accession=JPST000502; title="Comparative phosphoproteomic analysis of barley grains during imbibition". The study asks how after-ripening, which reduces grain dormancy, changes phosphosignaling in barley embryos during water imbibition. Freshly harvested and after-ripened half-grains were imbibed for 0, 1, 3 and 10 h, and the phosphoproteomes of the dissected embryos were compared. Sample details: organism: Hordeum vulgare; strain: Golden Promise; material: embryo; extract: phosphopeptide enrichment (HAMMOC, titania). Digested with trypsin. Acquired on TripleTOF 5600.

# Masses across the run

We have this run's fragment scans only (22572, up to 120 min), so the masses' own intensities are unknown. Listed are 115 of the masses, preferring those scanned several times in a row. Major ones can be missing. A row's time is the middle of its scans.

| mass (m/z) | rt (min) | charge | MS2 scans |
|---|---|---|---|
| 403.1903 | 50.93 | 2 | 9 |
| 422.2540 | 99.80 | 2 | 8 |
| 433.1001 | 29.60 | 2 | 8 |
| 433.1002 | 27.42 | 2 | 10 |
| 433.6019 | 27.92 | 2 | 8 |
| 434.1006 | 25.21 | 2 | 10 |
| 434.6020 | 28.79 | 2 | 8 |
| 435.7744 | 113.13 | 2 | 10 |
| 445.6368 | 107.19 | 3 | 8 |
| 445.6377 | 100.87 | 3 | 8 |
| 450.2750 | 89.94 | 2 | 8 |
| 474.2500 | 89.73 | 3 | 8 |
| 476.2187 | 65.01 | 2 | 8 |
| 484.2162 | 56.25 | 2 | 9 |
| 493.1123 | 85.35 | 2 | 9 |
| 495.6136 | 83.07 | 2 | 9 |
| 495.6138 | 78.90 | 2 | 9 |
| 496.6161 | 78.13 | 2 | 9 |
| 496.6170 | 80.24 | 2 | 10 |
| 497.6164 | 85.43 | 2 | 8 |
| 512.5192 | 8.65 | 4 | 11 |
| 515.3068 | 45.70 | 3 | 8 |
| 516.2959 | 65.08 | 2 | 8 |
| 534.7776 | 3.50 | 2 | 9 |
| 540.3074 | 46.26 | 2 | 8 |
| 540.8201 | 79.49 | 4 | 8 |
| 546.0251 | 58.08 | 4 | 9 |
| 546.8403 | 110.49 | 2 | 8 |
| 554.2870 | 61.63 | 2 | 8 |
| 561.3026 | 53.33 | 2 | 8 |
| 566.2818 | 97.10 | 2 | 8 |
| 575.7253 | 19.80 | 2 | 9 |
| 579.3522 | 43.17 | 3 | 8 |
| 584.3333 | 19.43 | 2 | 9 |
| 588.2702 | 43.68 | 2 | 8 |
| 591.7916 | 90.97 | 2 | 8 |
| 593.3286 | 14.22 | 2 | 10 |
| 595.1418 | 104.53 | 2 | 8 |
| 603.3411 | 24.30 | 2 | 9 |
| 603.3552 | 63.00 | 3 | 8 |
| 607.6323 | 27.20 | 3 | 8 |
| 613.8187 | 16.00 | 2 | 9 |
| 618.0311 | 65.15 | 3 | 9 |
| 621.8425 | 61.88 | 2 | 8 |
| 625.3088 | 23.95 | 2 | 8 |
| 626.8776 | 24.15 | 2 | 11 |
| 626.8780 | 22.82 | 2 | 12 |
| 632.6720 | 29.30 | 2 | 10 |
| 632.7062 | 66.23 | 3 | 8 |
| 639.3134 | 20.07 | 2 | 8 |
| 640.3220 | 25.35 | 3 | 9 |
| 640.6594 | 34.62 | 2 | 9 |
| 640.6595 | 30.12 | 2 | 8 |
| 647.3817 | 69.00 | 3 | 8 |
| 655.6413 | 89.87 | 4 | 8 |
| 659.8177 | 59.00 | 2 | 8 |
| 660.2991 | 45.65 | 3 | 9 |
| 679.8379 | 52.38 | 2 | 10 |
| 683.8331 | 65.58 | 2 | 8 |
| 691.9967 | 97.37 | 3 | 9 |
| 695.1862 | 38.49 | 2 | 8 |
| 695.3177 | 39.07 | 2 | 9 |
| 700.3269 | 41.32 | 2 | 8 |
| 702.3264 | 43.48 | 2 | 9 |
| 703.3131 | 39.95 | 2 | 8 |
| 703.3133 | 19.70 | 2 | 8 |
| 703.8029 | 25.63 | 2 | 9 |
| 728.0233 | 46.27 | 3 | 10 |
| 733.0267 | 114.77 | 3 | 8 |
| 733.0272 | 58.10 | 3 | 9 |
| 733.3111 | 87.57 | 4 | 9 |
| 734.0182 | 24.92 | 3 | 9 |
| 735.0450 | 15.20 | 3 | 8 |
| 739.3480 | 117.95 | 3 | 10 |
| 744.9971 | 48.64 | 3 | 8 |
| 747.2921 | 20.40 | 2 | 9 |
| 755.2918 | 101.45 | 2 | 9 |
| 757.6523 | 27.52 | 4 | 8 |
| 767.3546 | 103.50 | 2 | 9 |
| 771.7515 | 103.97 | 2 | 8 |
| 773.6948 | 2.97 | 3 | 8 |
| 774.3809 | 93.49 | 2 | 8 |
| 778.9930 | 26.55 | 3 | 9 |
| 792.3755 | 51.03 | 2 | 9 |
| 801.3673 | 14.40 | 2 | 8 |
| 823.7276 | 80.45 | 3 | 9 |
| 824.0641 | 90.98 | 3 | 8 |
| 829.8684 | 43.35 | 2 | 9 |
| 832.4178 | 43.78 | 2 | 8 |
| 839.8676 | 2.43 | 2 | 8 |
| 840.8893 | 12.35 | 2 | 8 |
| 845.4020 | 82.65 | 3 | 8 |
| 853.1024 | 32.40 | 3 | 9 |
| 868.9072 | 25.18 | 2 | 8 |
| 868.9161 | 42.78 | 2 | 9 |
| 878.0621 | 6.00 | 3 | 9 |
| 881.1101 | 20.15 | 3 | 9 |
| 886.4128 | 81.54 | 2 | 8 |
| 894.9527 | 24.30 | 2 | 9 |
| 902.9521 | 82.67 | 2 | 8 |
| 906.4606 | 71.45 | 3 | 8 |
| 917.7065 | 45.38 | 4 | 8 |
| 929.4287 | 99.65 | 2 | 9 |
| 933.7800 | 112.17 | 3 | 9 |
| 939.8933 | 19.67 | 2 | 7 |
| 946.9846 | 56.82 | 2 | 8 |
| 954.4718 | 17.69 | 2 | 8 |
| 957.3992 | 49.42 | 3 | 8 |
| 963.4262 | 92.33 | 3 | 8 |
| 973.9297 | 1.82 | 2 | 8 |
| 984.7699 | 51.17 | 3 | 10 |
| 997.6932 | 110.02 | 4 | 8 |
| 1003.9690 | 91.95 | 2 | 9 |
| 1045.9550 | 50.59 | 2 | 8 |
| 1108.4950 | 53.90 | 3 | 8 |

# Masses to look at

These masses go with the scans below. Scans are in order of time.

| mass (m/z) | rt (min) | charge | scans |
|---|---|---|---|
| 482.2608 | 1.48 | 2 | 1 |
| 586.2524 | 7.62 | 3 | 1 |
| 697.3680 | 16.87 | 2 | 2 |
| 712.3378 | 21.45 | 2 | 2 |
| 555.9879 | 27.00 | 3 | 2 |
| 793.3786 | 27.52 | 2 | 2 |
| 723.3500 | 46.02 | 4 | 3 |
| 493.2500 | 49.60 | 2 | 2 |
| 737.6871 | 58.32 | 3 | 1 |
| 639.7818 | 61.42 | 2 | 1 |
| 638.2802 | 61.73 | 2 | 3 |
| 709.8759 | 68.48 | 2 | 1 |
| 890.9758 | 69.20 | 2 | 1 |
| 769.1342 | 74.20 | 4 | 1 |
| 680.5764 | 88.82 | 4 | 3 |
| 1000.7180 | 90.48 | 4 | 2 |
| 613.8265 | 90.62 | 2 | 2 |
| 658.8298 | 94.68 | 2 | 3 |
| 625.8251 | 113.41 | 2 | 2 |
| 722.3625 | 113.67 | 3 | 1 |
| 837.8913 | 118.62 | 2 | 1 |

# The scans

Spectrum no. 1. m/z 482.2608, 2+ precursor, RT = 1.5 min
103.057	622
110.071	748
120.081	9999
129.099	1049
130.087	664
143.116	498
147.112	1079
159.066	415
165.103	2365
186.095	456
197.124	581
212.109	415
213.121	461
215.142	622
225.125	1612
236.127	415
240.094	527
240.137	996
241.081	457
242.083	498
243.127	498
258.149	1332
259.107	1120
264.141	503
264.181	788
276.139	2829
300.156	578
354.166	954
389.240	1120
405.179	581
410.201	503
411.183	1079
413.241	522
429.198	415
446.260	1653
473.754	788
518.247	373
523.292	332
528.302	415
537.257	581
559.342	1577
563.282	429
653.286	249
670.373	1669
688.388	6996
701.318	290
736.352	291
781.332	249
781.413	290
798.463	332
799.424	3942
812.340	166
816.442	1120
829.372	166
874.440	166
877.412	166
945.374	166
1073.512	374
Peptide call: FQELGLEK
Confidence: very strong
Interpreted peaks: 120.081: imm F | 688.388: y6 | 799.424: y7-NH3 | 276.139: b2 | 670.373: y6-H2O | 446.260: y4 | 559.342: y5 | 258.149: y2-H2O | 259.107: b2-NH3 | 389.240: y3 | 816.442: y7 | 147.112: y1 | 473.754: parent-NH3^2+ | 130.087: y1-NH3 | 405.179: b3 | 300.156: internal ELG | 413.241: internal ELGL

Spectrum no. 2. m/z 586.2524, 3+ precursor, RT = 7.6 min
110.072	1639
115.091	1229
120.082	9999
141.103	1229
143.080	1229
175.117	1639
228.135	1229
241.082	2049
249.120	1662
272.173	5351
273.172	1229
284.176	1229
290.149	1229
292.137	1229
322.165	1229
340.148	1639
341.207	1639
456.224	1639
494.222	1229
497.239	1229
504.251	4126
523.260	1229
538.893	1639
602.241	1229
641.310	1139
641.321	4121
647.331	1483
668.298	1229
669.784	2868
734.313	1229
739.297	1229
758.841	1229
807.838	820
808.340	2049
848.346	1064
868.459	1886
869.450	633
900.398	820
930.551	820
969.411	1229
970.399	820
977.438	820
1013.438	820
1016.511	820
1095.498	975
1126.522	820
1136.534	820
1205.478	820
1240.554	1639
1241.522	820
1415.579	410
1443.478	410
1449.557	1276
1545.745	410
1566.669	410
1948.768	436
Peptide call: AAFEDQENIHYS[+79.9663]PR
Confidence: strong
Interpreted peaks: 120.082: imm F | 272.173: y2 | 504.251: y4-H3PO4 | 641.321: y5-H3PO4 | 669.784: y10^2+ | 868.459: y7-H3PO4 | 110.072: imm H | 175.117: y1 | 538.893: y12^3+ | 1240.554: y10-H3PO4 | 1449.557: y11-H2O | 143.080: b2 | 228.135: internal NI | 290.149: b3 | 602.241: y4 | 734.313: y11^2+ | 739.297: y5 | 758.841: y12-H3PO4^2+ | 807.838: y12^2+

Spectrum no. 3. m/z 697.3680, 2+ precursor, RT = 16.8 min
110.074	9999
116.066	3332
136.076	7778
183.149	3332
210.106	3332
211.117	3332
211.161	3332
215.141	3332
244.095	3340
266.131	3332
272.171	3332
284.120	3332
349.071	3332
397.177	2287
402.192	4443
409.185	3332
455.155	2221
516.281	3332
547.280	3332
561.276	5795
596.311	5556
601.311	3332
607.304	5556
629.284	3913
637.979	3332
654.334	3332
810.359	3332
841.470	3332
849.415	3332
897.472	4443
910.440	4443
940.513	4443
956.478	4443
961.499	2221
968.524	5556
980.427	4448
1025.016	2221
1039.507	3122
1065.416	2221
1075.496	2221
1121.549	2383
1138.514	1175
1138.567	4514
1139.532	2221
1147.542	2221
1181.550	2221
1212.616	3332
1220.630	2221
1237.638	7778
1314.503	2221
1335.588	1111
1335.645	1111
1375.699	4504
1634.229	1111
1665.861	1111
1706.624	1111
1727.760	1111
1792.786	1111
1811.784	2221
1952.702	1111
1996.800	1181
Peptide call: RVVEEVANAHGGR
Confidence: very strong
Interpreted peaks: 110.074: imm H | 1237.638: y12 | 561.276: y11-NH3^2+ | 596.311: b5-NH3 | 968.524: b9 | 1138.567: y11 | 897.472: b8 | 910.440: y9 | 601.311: b12-H2O^2+ | 1039.507: y10 | 1121.549: y11-NH3 | 1220.630: y12-NH3

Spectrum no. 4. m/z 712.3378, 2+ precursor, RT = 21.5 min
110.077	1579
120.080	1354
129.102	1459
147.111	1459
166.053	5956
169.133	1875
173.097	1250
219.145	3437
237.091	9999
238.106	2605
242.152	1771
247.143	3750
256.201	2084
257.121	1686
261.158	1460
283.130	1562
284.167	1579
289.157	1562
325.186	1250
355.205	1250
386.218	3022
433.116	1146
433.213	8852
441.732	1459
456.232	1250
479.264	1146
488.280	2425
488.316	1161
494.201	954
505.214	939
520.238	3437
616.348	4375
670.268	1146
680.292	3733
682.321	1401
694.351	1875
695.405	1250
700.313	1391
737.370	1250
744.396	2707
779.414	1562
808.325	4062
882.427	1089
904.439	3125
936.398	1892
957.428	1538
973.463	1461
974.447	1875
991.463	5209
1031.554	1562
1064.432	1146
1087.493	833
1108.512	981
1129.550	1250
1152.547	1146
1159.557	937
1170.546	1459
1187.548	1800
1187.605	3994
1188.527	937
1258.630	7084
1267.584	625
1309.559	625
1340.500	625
Peptide call: VFLQQQC[+57.0215]SPVAM[+15.9949]
Confidence: very strong
Interpreted peaks: 237.091: y2 | 433.213: y4 | 1258.630: b11 | 166.053: y1 | 991.463: b8 | 616.348: b5 | 808.325: y7 | 1187.605: b10 | 247.143: b2 | 520.238: y5 | 904.439: b7 | 744.396: b6 | 488.280: b4 | 936.398: y8 | 974.447: b8-NH3 | 242.152: internal LQ | 973.463: b8-H2O | 261.158: internal FL | 1170.546: b10-NH3 | 120.080: imm F | 1064.432: y9

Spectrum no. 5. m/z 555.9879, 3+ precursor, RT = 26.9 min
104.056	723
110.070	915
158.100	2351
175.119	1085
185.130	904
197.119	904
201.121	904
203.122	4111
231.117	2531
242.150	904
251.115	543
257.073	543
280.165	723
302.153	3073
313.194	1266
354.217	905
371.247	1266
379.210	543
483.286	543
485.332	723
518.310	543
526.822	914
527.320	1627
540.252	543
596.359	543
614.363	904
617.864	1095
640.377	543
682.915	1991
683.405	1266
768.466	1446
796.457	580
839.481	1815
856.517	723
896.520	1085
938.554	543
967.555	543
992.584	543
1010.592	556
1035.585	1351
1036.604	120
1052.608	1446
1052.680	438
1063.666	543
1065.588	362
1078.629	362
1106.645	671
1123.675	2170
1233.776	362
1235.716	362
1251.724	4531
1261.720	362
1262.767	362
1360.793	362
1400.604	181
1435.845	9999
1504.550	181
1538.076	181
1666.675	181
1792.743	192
Peptide call: MVALQAPVTVERPVR
Confidence: very strong
Interpreted peaks: 1435.845: y13 | 1251.724: y11 | 203.122: a2 | 302.153: b3 | 231.117: b2 | 1123.675: y10 | 682.915: y12^2+ | 839.481: y7-NH3 | 1052.608: y9 | 1035.585: y9-NH3 | 371.247: y3 | 617.864: y11-NH3^2+ | 175.119: y1 | 526.822: y9^2+ | 354.217: y3-NH3 | 185.130: internal AL | 242.150: internal LQ | 104.056: imm M | 856.517: y7 | 1106.645: y10-NH3 | 1010.592: b10 | 518.310: y9-NH3^2+ | 938.554: y8-NH3 | 992.584: b10-H2O

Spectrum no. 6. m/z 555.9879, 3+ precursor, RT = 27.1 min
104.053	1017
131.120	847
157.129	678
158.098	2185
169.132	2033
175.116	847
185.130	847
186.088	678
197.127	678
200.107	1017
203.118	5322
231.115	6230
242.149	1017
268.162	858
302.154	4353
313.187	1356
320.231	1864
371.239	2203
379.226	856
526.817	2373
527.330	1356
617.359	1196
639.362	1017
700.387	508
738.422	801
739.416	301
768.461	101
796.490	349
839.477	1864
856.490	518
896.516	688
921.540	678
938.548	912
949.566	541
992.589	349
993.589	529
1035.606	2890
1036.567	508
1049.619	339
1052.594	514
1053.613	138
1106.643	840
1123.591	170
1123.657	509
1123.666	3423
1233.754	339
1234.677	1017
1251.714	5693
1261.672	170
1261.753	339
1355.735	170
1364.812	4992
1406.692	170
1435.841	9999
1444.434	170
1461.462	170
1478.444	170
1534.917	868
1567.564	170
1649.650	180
The same precursor as scan 5 and at about the same time. The peaks in common include that scan's b2, b3, y1, y3, y9^2+, y10, y11 and y13.
Peptide call: MVALQAPVTVERPVR
Confidence: very strong
Interpreted peaks: 1435.841: y13 | 231.115: b2 | 1251.714: y11 | 203.118: a2 | 1364.812: y12 | 302.154: b3 | 1035.606: y9-NH3 | 526.817: y9^2+ | 371.239: y3 | 169.132: internal PV-CO | 839.477: y7-NH3 | 313.187: internal ALQ | 617.359: y11-H2O^2+ | 104.053: imm M | 242.149: internal LQ | 639.362: y5-NH3 | 1234.677: y11-NH3 | 938.548: y8-NH3 | 1534.917: y14 | 175.116: y1 | 1106.643: y10-NH3 | 738.422: y6-NH3 | 197.127: internal PV | 856.490: y7 | 1123.657: y10

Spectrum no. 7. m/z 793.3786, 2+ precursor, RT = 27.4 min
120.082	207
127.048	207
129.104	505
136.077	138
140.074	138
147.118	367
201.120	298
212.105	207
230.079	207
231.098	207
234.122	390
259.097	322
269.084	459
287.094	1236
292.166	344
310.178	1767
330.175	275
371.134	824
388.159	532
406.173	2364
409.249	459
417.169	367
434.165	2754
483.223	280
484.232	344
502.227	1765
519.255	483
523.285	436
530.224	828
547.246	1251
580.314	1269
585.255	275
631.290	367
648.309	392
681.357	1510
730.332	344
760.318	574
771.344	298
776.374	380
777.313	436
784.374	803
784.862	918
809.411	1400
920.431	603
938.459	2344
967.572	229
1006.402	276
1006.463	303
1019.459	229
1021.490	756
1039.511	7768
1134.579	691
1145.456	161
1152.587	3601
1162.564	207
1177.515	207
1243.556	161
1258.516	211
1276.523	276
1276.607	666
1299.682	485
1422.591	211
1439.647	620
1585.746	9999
Peptide call: GDNFITEQTGNVYK
Confidence: very strong
Interpreted peaks: 1585.746: parent | 1039.511: y9 | 1152.587: y10 | 434.165: b4 | 406.173: a4 | 938.459: y8 | 310.178: y2 | 681.357: y6 | 809.411: y7 | 580.314: y5 | 547.246: b5 | 287.094: b3 | 784.862: parent-NH3^2+ | 530.224: b5-NH3 | 784.374: parent-H2O^2+ | 1021.490: y9-H2O | 1134.579: y10-H2O | 1439.647: b13 | 920.431: y8-H2O | 760.318: b7-NH3 | 129.104: y1-H2O | 1299.682: y11 | 519.255: a5 | 269.084: b3-H2O | 409.249: y3 | 523.285: y4 | 648.309: b6 | 292.166: y2-H2O | 1006.463: b9 | 1422.591: b13-NH3 | 230.079: internal DN | 120.082: imm F | 231.098: internal TE | 1177.515: b11 | 136.077: imm Y

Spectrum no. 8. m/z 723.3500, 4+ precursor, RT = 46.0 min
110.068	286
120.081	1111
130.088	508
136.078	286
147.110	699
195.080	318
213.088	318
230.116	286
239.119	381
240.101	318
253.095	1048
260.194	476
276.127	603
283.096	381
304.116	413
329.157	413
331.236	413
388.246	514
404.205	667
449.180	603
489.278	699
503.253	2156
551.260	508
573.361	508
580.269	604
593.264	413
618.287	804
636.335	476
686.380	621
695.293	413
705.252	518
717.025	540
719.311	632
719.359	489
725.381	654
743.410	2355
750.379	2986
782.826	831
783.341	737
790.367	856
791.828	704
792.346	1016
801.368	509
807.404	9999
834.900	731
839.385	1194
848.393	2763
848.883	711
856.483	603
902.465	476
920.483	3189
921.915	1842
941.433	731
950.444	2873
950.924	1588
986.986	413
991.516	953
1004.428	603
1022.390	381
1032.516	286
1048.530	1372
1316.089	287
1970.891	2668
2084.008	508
Peptide call: ETAGTHDADRGQQGTGLFGALGNM[+15.9949]TGAIK
Confidence: strong
Interpreted peaks: 807.404: y8 | 920.483: y9 | 750.379: y7 | 950.444: b19^2+ | 848.393: b17^2+ | 1970.891: b20 | 921.915: b18^2+ | 1048.530: y11 | 839.385: b17-H2O^2+ | 120.081: imm F | 253.095: internal HD | 991.516: y10 | 790.367: y8-NH3 | 782.826: b16-H2O^2+ | 783.341: b8 | 941.433: b19-H2O^2+ | 147.110: y1 | 404.205: y8^2+ | 725.381: y15-NH3^2+ | 686.380: y7-CH4SO | 856.483: y9-CH4SO | 801.368: b24^3+ | 2084.008: b21 | 130.088: y1-NH3 | 260.194: y2 | 636.335: y6 | 902.465: y9-H2O | 329.157: internal DRG | 331.236: y3 | 213.088: b2-H2O | 1316.089: b27^2+

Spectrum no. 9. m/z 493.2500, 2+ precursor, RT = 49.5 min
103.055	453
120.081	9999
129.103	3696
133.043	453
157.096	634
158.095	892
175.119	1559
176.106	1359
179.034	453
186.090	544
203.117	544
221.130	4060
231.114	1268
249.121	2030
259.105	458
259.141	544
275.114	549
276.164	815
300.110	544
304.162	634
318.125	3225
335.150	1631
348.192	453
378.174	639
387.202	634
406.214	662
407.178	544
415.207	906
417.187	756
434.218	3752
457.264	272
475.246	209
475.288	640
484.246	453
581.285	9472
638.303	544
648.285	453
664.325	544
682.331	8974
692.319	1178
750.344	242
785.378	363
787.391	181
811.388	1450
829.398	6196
Peptide call: GVFTFVC[+57.0215]R
Confidence: very strong
Interpreted peaks: 120.081: imm F | 581.285: y4 | 682.331: y5 | 829.398: y6 | 221.130: internal FT-CO | 434.218: y3 | 129.103: a2 | 318.125: y2-NH3 | 249.121: internal FT | 335.150: y2 | 175.119: y1 | 811.388: b7 | 231.114: internal FT-H2O | 415.207: y6^2+ | 158.095: y1-NH3 | 417.187: y3-NH3 | 157.096: b2 | 304.162: b3 | 387.202: b4-H2O | 664.325: y5-H2O | 133.043: imm C(cam) | 348.192: internal VFT | 484.246: parent-H2O^2+

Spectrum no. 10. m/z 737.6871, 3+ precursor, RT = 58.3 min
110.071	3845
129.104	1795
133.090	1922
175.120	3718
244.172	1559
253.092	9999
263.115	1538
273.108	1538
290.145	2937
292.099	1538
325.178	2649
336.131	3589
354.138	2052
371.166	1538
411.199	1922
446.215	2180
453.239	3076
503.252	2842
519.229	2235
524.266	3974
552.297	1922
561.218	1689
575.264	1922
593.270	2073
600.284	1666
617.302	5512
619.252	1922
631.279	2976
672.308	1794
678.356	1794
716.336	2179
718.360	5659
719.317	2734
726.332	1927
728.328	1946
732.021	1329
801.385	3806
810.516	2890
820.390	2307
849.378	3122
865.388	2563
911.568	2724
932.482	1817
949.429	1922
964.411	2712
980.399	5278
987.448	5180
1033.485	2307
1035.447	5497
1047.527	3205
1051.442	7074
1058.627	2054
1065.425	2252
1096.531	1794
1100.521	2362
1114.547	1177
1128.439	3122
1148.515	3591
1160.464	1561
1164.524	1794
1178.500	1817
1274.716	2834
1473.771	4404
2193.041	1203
Peptide call: DHDKPVQQVLAEMTNGGVDR isolated at M+2
Confidence: moderate
Alternative assignments: DHDKPVQQ[+0.9840]VLAEMTNGGVDR isolated at M+1 (very weak)
Interpreted peaks for the first candidate: 253.092: b2 | 718.360: y7 | 617.302: y6 | 524.266: b9^2+ | 110.071: imm H | 175.120: y1 | 1047.527: b9 | 849.378: y8 | 290.145: y2 | 503.252: y5 | 820.390: b7 | 593.270: b5 | 575.264: b5-H2O | 600.284: y6-NH3

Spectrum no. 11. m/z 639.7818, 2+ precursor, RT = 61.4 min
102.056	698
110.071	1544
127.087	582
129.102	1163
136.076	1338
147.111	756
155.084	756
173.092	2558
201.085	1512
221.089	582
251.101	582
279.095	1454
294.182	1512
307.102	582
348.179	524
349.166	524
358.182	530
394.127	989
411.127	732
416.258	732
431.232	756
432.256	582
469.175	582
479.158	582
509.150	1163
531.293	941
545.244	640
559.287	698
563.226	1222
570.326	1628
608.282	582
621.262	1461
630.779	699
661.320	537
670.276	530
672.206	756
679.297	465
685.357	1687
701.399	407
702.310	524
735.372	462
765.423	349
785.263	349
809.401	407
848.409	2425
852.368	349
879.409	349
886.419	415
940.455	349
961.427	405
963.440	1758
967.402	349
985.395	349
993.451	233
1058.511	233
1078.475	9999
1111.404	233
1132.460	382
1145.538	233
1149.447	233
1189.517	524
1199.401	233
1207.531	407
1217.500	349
Peptide call: AEDDYDYLFK
Confidence: very strong
Interpreted peaks: 1078.475: y8 | 173.092: a2 | 848.409: y6 | 963.440: y7 | 685.357: y5 | 570.326: y4 | 201.085: b2 | 294.182: y2 | 136.076: imm Y | 129.102: y1-H2O | 509.150: internal DDYD | 394.127: internal DDY | 147.111: y1 | 630.779: parent-H2O^2+ | 102.056: imm E | 1189.517: y9-H2O | 1207.531: y9 | 1132.460: b9 | 985.395: b8

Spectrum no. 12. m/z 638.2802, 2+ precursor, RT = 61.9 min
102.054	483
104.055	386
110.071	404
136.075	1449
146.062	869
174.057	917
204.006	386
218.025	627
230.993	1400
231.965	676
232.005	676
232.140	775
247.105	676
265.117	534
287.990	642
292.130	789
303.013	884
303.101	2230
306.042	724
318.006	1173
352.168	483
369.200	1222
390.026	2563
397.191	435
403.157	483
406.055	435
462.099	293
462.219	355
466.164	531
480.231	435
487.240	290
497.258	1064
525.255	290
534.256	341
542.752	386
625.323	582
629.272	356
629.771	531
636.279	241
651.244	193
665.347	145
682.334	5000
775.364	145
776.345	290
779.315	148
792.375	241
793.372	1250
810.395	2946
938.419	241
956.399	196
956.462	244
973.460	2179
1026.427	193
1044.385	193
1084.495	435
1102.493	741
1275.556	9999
Peptide call: [+42.0106]-MEYQGQQHGR
Confidence: very strong
Interpreted peaks: 1275.556: parent | 682.334: y6 | 810.395: y7 | 303.101: b2 | 973.460: y8 | 136.075: imm Y | 793.372: y7-NH3 | 369.200: y3 | 497.258: y4 | 174.057: b1 | 146.062: a1 | 292.130: internal YQ | 232.140: y2 | 1102.493: y9 | 466.164: b3 | 629.771: parent-NH3^2+ | 102.054: imm E | 397.191: y7-NH3^2+ | 480.231: y4-NH3 | 1084.495: y9-H2O | 110.071: imm H | 542.752: y9-H2O^2+ | 629.272: parent-H2O^2+ | 651.244: b5

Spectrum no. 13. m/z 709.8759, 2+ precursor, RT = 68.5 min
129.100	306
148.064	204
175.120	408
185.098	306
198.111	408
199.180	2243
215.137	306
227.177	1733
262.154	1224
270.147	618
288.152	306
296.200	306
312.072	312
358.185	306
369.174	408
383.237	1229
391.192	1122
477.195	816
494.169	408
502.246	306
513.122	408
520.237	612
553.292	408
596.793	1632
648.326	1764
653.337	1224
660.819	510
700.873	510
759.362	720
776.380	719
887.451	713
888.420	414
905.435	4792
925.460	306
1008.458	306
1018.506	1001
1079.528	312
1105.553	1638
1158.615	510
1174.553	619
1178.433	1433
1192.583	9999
Peptide call: IISSIEQKEESR
Confidence: very strong
Interpreted peaks: 1192.583: y10 | 905.435: y7 | 199.180: a2 | 648.326: y5 | 227.177: b2 | 1105.553: y9 | 596.793: y10^2+ | 262.154: y2 | 653.337: y11^2+ | 391.192: y3 | 1018.506: y8 | 759.362: y6-NH3 | 776.380: y6 | 1174.553: y10-H2O | 520.237: y4 | 700.873: parent-H2O^2+ | 888.420: y7-NH3 | 175.120: y1 | 296.200: b3-H2O

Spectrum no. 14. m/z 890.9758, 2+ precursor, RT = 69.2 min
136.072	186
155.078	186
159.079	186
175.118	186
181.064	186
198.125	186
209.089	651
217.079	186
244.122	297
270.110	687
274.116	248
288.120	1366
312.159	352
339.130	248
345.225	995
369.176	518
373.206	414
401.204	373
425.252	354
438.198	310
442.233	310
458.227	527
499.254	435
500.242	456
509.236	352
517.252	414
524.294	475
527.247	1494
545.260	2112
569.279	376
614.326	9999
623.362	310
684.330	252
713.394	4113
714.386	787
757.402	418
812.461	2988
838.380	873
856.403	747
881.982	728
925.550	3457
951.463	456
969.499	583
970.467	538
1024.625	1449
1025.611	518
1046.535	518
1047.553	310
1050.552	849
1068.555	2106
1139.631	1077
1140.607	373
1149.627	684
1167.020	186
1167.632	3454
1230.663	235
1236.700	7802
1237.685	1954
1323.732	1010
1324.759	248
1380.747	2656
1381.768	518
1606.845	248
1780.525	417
Peptide call: ATDLGSPDVLVVPGDVAR
Confidence: very strong
Interpreted peaks: 614.326: y6 | 1236.700: y12 | 713.394: y7 | 925.550: y9 | 1167.632: b12 | 812.461: y8 | 1380.747: y14 | 545.260: b6 | 1068.555: b11 | 527.247: b6-H2O | 1024.625: y10 | 288.120: b3 | 1139.631: y11 | 1323.732: y13 | 345.225: y3 | 838.380: b9-H2O | 1050.552: b11-H2O | 856.403: b9 | 881.982: parent-H2O^2+ | 270.110: b3-H2O | 1149.627: b12-H2O | 969.499: b10 | 458.227: b5 | 369.176: internal VPGD | 500.242: y5-NH3 | 951.463: b10-H2O | 499.254: y5-H2O | 401.204: b4 | 442.233: y4-H2O | 1606.845: b17 | 175.118: y1

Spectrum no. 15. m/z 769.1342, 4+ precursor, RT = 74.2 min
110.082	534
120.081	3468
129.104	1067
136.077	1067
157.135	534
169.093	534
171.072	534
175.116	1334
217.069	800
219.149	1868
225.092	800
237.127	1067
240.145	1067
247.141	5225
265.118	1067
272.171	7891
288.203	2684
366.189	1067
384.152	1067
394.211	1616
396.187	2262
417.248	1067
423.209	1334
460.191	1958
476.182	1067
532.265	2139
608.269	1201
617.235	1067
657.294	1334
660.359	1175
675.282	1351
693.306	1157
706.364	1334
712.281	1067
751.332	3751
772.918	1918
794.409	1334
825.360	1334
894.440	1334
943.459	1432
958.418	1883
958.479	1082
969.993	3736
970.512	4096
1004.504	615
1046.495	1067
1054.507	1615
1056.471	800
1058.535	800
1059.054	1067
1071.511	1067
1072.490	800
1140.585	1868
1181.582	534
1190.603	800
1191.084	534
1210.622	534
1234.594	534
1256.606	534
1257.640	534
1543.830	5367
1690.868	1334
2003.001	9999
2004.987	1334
Peptide call: VFFANDTYLPSQM[+15.9949]PAALKPYRDDELR
Confidence: weak
Interpreted peaks: 2003.001: y17 | 1543.830: y13 | 247.141: b2 | 120.081: imm F | 288.203: y2 | 532.265: y4 | 958.418: b8 | 219.149: a2 | 394.211: b3 | 1054.507: b9-NH3 | 175.116: y1 | 1690.868: y14 | 136.077: imm Y | 265.118: internal TY | 417.248: y3 | 1046.495: y8-NH3 | 1071.511: b9 | 1058.535: y18^2+ | 1190.603: y20^2+ | 1181.582: y20-H2O^2+

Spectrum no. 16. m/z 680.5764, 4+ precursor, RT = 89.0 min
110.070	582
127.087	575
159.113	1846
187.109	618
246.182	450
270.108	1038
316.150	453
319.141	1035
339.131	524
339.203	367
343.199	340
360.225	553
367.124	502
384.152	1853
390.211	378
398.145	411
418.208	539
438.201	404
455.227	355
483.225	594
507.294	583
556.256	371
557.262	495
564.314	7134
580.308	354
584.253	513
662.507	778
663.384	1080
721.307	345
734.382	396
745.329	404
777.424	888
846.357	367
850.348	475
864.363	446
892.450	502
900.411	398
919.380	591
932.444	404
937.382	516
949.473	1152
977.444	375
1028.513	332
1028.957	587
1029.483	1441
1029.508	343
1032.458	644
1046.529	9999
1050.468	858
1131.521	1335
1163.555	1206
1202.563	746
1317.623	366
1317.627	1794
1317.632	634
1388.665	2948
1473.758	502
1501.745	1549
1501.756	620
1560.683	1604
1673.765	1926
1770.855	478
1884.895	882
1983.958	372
Peptide call: no reliable match

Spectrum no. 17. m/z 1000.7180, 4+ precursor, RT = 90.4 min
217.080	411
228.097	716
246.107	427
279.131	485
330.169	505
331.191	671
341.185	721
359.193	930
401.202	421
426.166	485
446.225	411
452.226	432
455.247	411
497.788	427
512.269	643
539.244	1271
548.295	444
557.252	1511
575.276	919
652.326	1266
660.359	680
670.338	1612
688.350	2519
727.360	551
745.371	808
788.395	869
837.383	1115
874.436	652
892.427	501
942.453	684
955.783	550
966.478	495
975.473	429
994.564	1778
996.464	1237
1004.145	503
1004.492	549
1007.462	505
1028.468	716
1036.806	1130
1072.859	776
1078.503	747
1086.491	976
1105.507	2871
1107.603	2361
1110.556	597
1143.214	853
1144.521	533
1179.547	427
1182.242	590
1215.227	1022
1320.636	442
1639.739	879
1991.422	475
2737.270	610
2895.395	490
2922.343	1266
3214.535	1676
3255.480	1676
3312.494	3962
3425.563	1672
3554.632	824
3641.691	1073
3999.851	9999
Peptide call: ASSLSELGFDAGGASSGFFRPVADGC[+57.0215]PAT[+79.9663]PTSSAVPHRR
Confidence: strong
Interpreted peaks: 3999.851: parent | 3312.494: y32 | 688.350: b7 | 1107.603: y10 | 3214.535: y32-H3PO4 | 3255.480: y31 | 3425.563: y33 | 670.338: b7-H2O | 557.252: b6-H2O | 2922.343: y28 | 996.464: parent-NH3^4+ | 1036.806: y30^3+ | 837.383: y15^2+ | 3641.691: y35 | 359.193: b4 | 575.276: b6 | 788.395: y15-H3PO4^2+ | 3554.632: y34 | 745.371: b8 | 1078.503: b11 | 341.185: b4-H2O | 228.097: b3-H2O | 1028.468: y19^2+ | 660.359: a7 | 874.436: b9-H2O | 2737.270: y25 | 727.360: b8-H2O | 955.783: y27^3+ | 1007.462: b10 | 892.427: b9 | 2895.395: y29-H3PO4 | 548.295: y4-NH3 | 246.107: b3 | 217.080: internal SE | 446.225: b5 | 455.247: y8^2+

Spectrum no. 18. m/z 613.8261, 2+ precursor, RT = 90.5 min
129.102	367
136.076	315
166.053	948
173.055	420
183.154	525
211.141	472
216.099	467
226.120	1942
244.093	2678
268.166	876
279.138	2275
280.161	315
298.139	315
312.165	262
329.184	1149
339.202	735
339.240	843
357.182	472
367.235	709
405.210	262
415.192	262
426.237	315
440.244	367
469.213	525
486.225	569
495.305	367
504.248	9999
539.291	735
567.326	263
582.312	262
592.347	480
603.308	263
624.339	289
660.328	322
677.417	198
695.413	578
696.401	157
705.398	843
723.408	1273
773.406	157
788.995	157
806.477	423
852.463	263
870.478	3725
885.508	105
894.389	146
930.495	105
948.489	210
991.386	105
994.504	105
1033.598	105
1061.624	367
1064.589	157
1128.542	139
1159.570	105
Peptide call: GDALPLGVPQIM[+15.9949]
Confidence: very strong
Interpreted peaks: 504.248: y4 | 870.478: y8 | 244.093: b3 | 279.138: y2 | 226.120: internal PQ | 723.408: b8 | 329.184: a4 | 166.053: y1 | 268.166: internal PLG | 705.398: b8-H2O | 339.202: internal PQI | 367.235: internal PLGV | 695.413: a8 | 592.347: internal PLGVPQ | 357.182: b4 | 216.099: a3 | 806.477: y8-CH4SO | 173.055: b2 | 660.328: y6 | 624.339: b7 | 603.308: y5 | 930.495: b10-H2O

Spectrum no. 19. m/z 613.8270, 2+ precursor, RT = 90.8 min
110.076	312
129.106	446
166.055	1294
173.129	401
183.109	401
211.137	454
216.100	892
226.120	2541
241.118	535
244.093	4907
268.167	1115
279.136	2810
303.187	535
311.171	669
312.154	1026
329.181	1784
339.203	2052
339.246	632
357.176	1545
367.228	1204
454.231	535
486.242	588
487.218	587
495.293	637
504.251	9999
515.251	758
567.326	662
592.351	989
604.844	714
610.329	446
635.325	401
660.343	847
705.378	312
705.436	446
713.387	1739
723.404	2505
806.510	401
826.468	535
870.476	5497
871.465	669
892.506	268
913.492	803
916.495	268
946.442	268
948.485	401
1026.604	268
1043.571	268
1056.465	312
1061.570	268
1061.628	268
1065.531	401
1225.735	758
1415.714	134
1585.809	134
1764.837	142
Same precursor as scan 18 and at about the same time. The peaks in common include scan 18's b3, b4, b8, y1, y2, y4, y6 and y8.
Peptide call: GDALPLGVPQIM[+15.9949]
Confidence: very strong
Interpreted peaks: 504.251: y4 | 870.476: y8 | 244.093: b3 | 279.136: y2 | 226.120: internal PQ | 723.404: b8 | 339.203: internal PQI | 329.181: a4 | 357.176: b4 | 166.055: y1 | 268.167: internal PLG | 216.100: a3 | 660.343: y6 | 486.242: y4-H2O | 487.218: y4-NH3 | 454.231: b5 | 1043.571: b11-H2O

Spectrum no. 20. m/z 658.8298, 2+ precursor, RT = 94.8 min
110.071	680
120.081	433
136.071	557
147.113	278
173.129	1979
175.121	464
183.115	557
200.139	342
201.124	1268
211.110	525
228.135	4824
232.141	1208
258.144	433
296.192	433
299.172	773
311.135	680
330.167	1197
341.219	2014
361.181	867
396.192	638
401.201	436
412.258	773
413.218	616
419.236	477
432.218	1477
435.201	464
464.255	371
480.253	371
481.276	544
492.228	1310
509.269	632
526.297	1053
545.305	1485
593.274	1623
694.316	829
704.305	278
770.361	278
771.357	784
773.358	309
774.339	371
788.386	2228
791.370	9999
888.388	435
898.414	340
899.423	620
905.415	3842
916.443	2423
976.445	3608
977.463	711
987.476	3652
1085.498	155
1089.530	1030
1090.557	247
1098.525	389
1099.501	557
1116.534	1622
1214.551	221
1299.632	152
Peptide call: SLEAQENLAEGR
Confidence: moderate
Alternative assignments: SLEAQQN[+0.9840]LAEGR (very weak)
Interpreted peaks for the first candidate: 987.476: y9 | 916.443: y8 | 788.386: y7 | 173.129: a2 | 1116.534: y10 | 545.305: y5 | 432.218: y4 | 201.124: b2 | 232.141: y2 | 330.167: b3 | 361.181: y3 | 771.357: y7-NH3 | 299.172: internal NLA | 899.423: y8-NH3 | 183.115: b2-H2O | 1099.501: y10-NH3 | 175.121: y1 | 401.201: b4 | 1098.525: y10-H2O | 1085.498: b10
Further peaks fit a co-eluting peptide: LNIANPTTGC[+57.0215]QK (2+, m/z 658.83): 147.113: y1 | 228.135: b2 | 341.219: b3 | 435.201: y3 | 526.297: b5 | 694.316: y6 | 791.370: y7 | 905.415: y8 | 976.445: y9 | 1089.530: y10

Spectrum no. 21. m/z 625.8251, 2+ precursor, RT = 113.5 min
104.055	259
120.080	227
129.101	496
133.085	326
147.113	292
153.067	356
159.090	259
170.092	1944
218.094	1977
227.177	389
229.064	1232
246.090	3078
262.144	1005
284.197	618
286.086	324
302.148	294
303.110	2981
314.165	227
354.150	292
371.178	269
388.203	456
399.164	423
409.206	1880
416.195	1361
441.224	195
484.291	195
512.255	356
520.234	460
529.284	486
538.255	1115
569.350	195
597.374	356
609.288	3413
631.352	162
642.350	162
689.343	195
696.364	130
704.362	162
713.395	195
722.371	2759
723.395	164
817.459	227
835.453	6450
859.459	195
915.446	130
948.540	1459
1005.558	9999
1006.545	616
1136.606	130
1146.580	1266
Peptide call: NMGLLLAEFDK
Confidence: very strong
Interpreted peaks: 1005.558: y9 | 835.453: y7 | 609.288: y5 | 246.090: b2 | 303.110: b3 | 722.371: y6 | 218.094: a2 | 409.206: y3 | 948.540: y8 | 416.195: b4 | 229.064: b2-NH3 | 538.255: y4 | 262.144: y2 | 284.197: internal GLL | 129.101: y1-H2O | 529.284: b5 | 520.234: y4-H2O | 388.203: a4 | 399.164: b4-NH3 | 227.177: internal LL | 512.255: b5-NH3 | 286.086: b3-NH3 | 147.113: y1 | 104.055: imm M | 120.080: imm F | 817.459: y7-H2O | 713.395: b7 | 704.362: y6-H2O | 696.364: b7-NH3 | 1136.606: y10

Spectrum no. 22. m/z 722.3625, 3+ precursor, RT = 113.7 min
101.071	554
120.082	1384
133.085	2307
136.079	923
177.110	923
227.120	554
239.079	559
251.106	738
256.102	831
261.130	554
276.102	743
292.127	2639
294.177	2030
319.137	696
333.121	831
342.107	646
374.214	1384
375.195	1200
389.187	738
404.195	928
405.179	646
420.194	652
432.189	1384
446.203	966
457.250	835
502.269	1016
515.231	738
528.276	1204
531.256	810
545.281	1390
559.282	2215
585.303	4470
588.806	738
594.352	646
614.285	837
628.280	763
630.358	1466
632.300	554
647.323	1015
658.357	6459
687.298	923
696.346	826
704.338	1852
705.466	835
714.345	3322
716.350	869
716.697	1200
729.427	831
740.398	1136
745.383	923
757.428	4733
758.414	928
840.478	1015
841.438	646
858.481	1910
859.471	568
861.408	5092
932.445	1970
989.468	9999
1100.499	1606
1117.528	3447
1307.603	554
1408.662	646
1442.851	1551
Peptide call: IIM[+15.9949]QGVVTW[+3.9949]QGAFEGAYFK
Confidence: strong
Interpreted peaks: 989.468: y9 | 658.357: b6 | 861.408: y7 | 757.428: b7 | 585.303: y5 | 1117.528: y10 | 714.345: y6 | 292.127: internal TW[+3.9949] | 559.282: b5 | 294.177: y2 | 932.445: y8 | 858.481: b8 | 1100.499: y10-NH3 | 120.082: imm F | 374.214: b3 | 432.189: internal M[+15.9949]QGV | 528.276: y4 | 716.697: parent-NH3^3+ | 740.398: b7-NH3 | 502.269: b4 | 840.478: b8-H2O | 446.203: internal IM[+15.9949]QG | 404.195: internal QGAF | 716.350: parent-H2O^3+ | 457.250: y3 | 333.121: internal M[+15.9949]QG | 729.427: a7 | 696.346: y6-H2O | 276.102: internal M[+15.9949]Q | 389.187: internal IM[+15.9949]Q | 319.137: internal W[+3.9949]Q | 405.179: internal GAFE | 841.438: b8-NH3 | 1408.662: y12 | 1307.603: y11 | 101.071: imm Q

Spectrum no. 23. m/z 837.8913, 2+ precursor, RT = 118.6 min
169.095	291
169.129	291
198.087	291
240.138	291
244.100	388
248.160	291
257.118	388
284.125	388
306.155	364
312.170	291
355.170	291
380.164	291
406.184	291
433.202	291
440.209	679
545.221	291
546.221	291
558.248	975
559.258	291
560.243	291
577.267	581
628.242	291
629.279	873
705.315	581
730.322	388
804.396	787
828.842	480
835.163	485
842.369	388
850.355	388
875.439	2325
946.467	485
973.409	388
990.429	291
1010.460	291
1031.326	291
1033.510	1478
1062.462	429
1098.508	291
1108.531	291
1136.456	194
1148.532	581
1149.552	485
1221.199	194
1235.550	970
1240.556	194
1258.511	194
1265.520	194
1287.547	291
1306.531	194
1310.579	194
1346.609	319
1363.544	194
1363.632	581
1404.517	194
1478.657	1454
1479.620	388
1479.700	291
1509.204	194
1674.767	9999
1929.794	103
Peptide call: PVDQSDSAAVQAAEMR
Confidence: very strong
Interpreted peaks: 1674.767: parent | 875.439: y8 | 1033.510: y10 | 1478.657: y14 | 1235.550: y12 | 804.396: y7 | 440.209: b4 | 577.267: y5 | 705.315: y6 | 1148.532: y11 | 1363.632: y13 | 946.467: y9 | 306.155: y2 | 1346.609: y13-NH3 | 169.129: a2 | 559.258: y5-H2O | 560.243: y5-NH3 | 1098.508: b11 | 1240.556: b13

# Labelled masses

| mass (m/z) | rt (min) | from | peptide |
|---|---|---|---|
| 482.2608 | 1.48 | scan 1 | FQELGLEK |
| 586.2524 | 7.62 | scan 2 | AAFEDQENIHYS[+79.9663]PR |
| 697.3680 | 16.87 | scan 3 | RVVEEVANAHGGR |
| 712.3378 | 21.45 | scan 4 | VFLQQQC[+57.0215]SPVAM[+15.9949] |
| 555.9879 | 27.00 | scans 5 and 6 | MVALQAPVTVERPVR |
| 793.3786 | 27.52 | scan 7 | GDNFITEQTGNVYK |
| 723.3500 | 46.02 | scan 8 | ETAGTHDADRGQQGTGLFGALGNM[+15.9949]TGAIK |
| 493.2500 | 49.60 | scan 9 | GVFTFVC[+57.0215]R |
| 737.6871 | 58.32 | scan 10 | DHDKPVQQVLAEMTNGGVDR isolated at M+2 (uncertain) |
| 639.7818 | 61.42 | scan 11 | AEDDYDYLFK |
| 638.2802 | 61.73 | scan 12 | [+42.0106]-MEYQGQQHGR |
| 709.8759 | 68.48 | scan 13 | IISSIEQKEESR |
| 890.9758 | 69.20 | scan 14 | ATDLGSPDVLVVPGDVAR |
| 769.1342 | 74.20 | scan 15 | VFFANDTYLPSQM[+15.9949]PAALKPYRDDELR (only a guess) |
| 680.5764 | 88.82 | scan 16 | no label |
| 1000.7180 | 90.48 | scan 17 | ASSLSELGFDAGGASSGFFRPVADGC[+57.0215]PAT[+79.9663]PTSSAVPHRR |
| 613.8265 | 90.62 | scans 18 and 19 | GDALPLGVPQIM[+15.9949] |
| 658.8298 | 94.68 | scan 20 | SLEAQENLAEGR (uncertain) |
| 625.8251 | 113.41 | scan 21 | NMGLLLAEFDK |
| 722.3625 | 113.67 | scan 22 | IIM[+15.9949]QGVVTW[+3.9949]QGAFEGAYFK |
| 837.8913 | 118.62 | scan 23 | PVDQSDSAAVQAAEMR |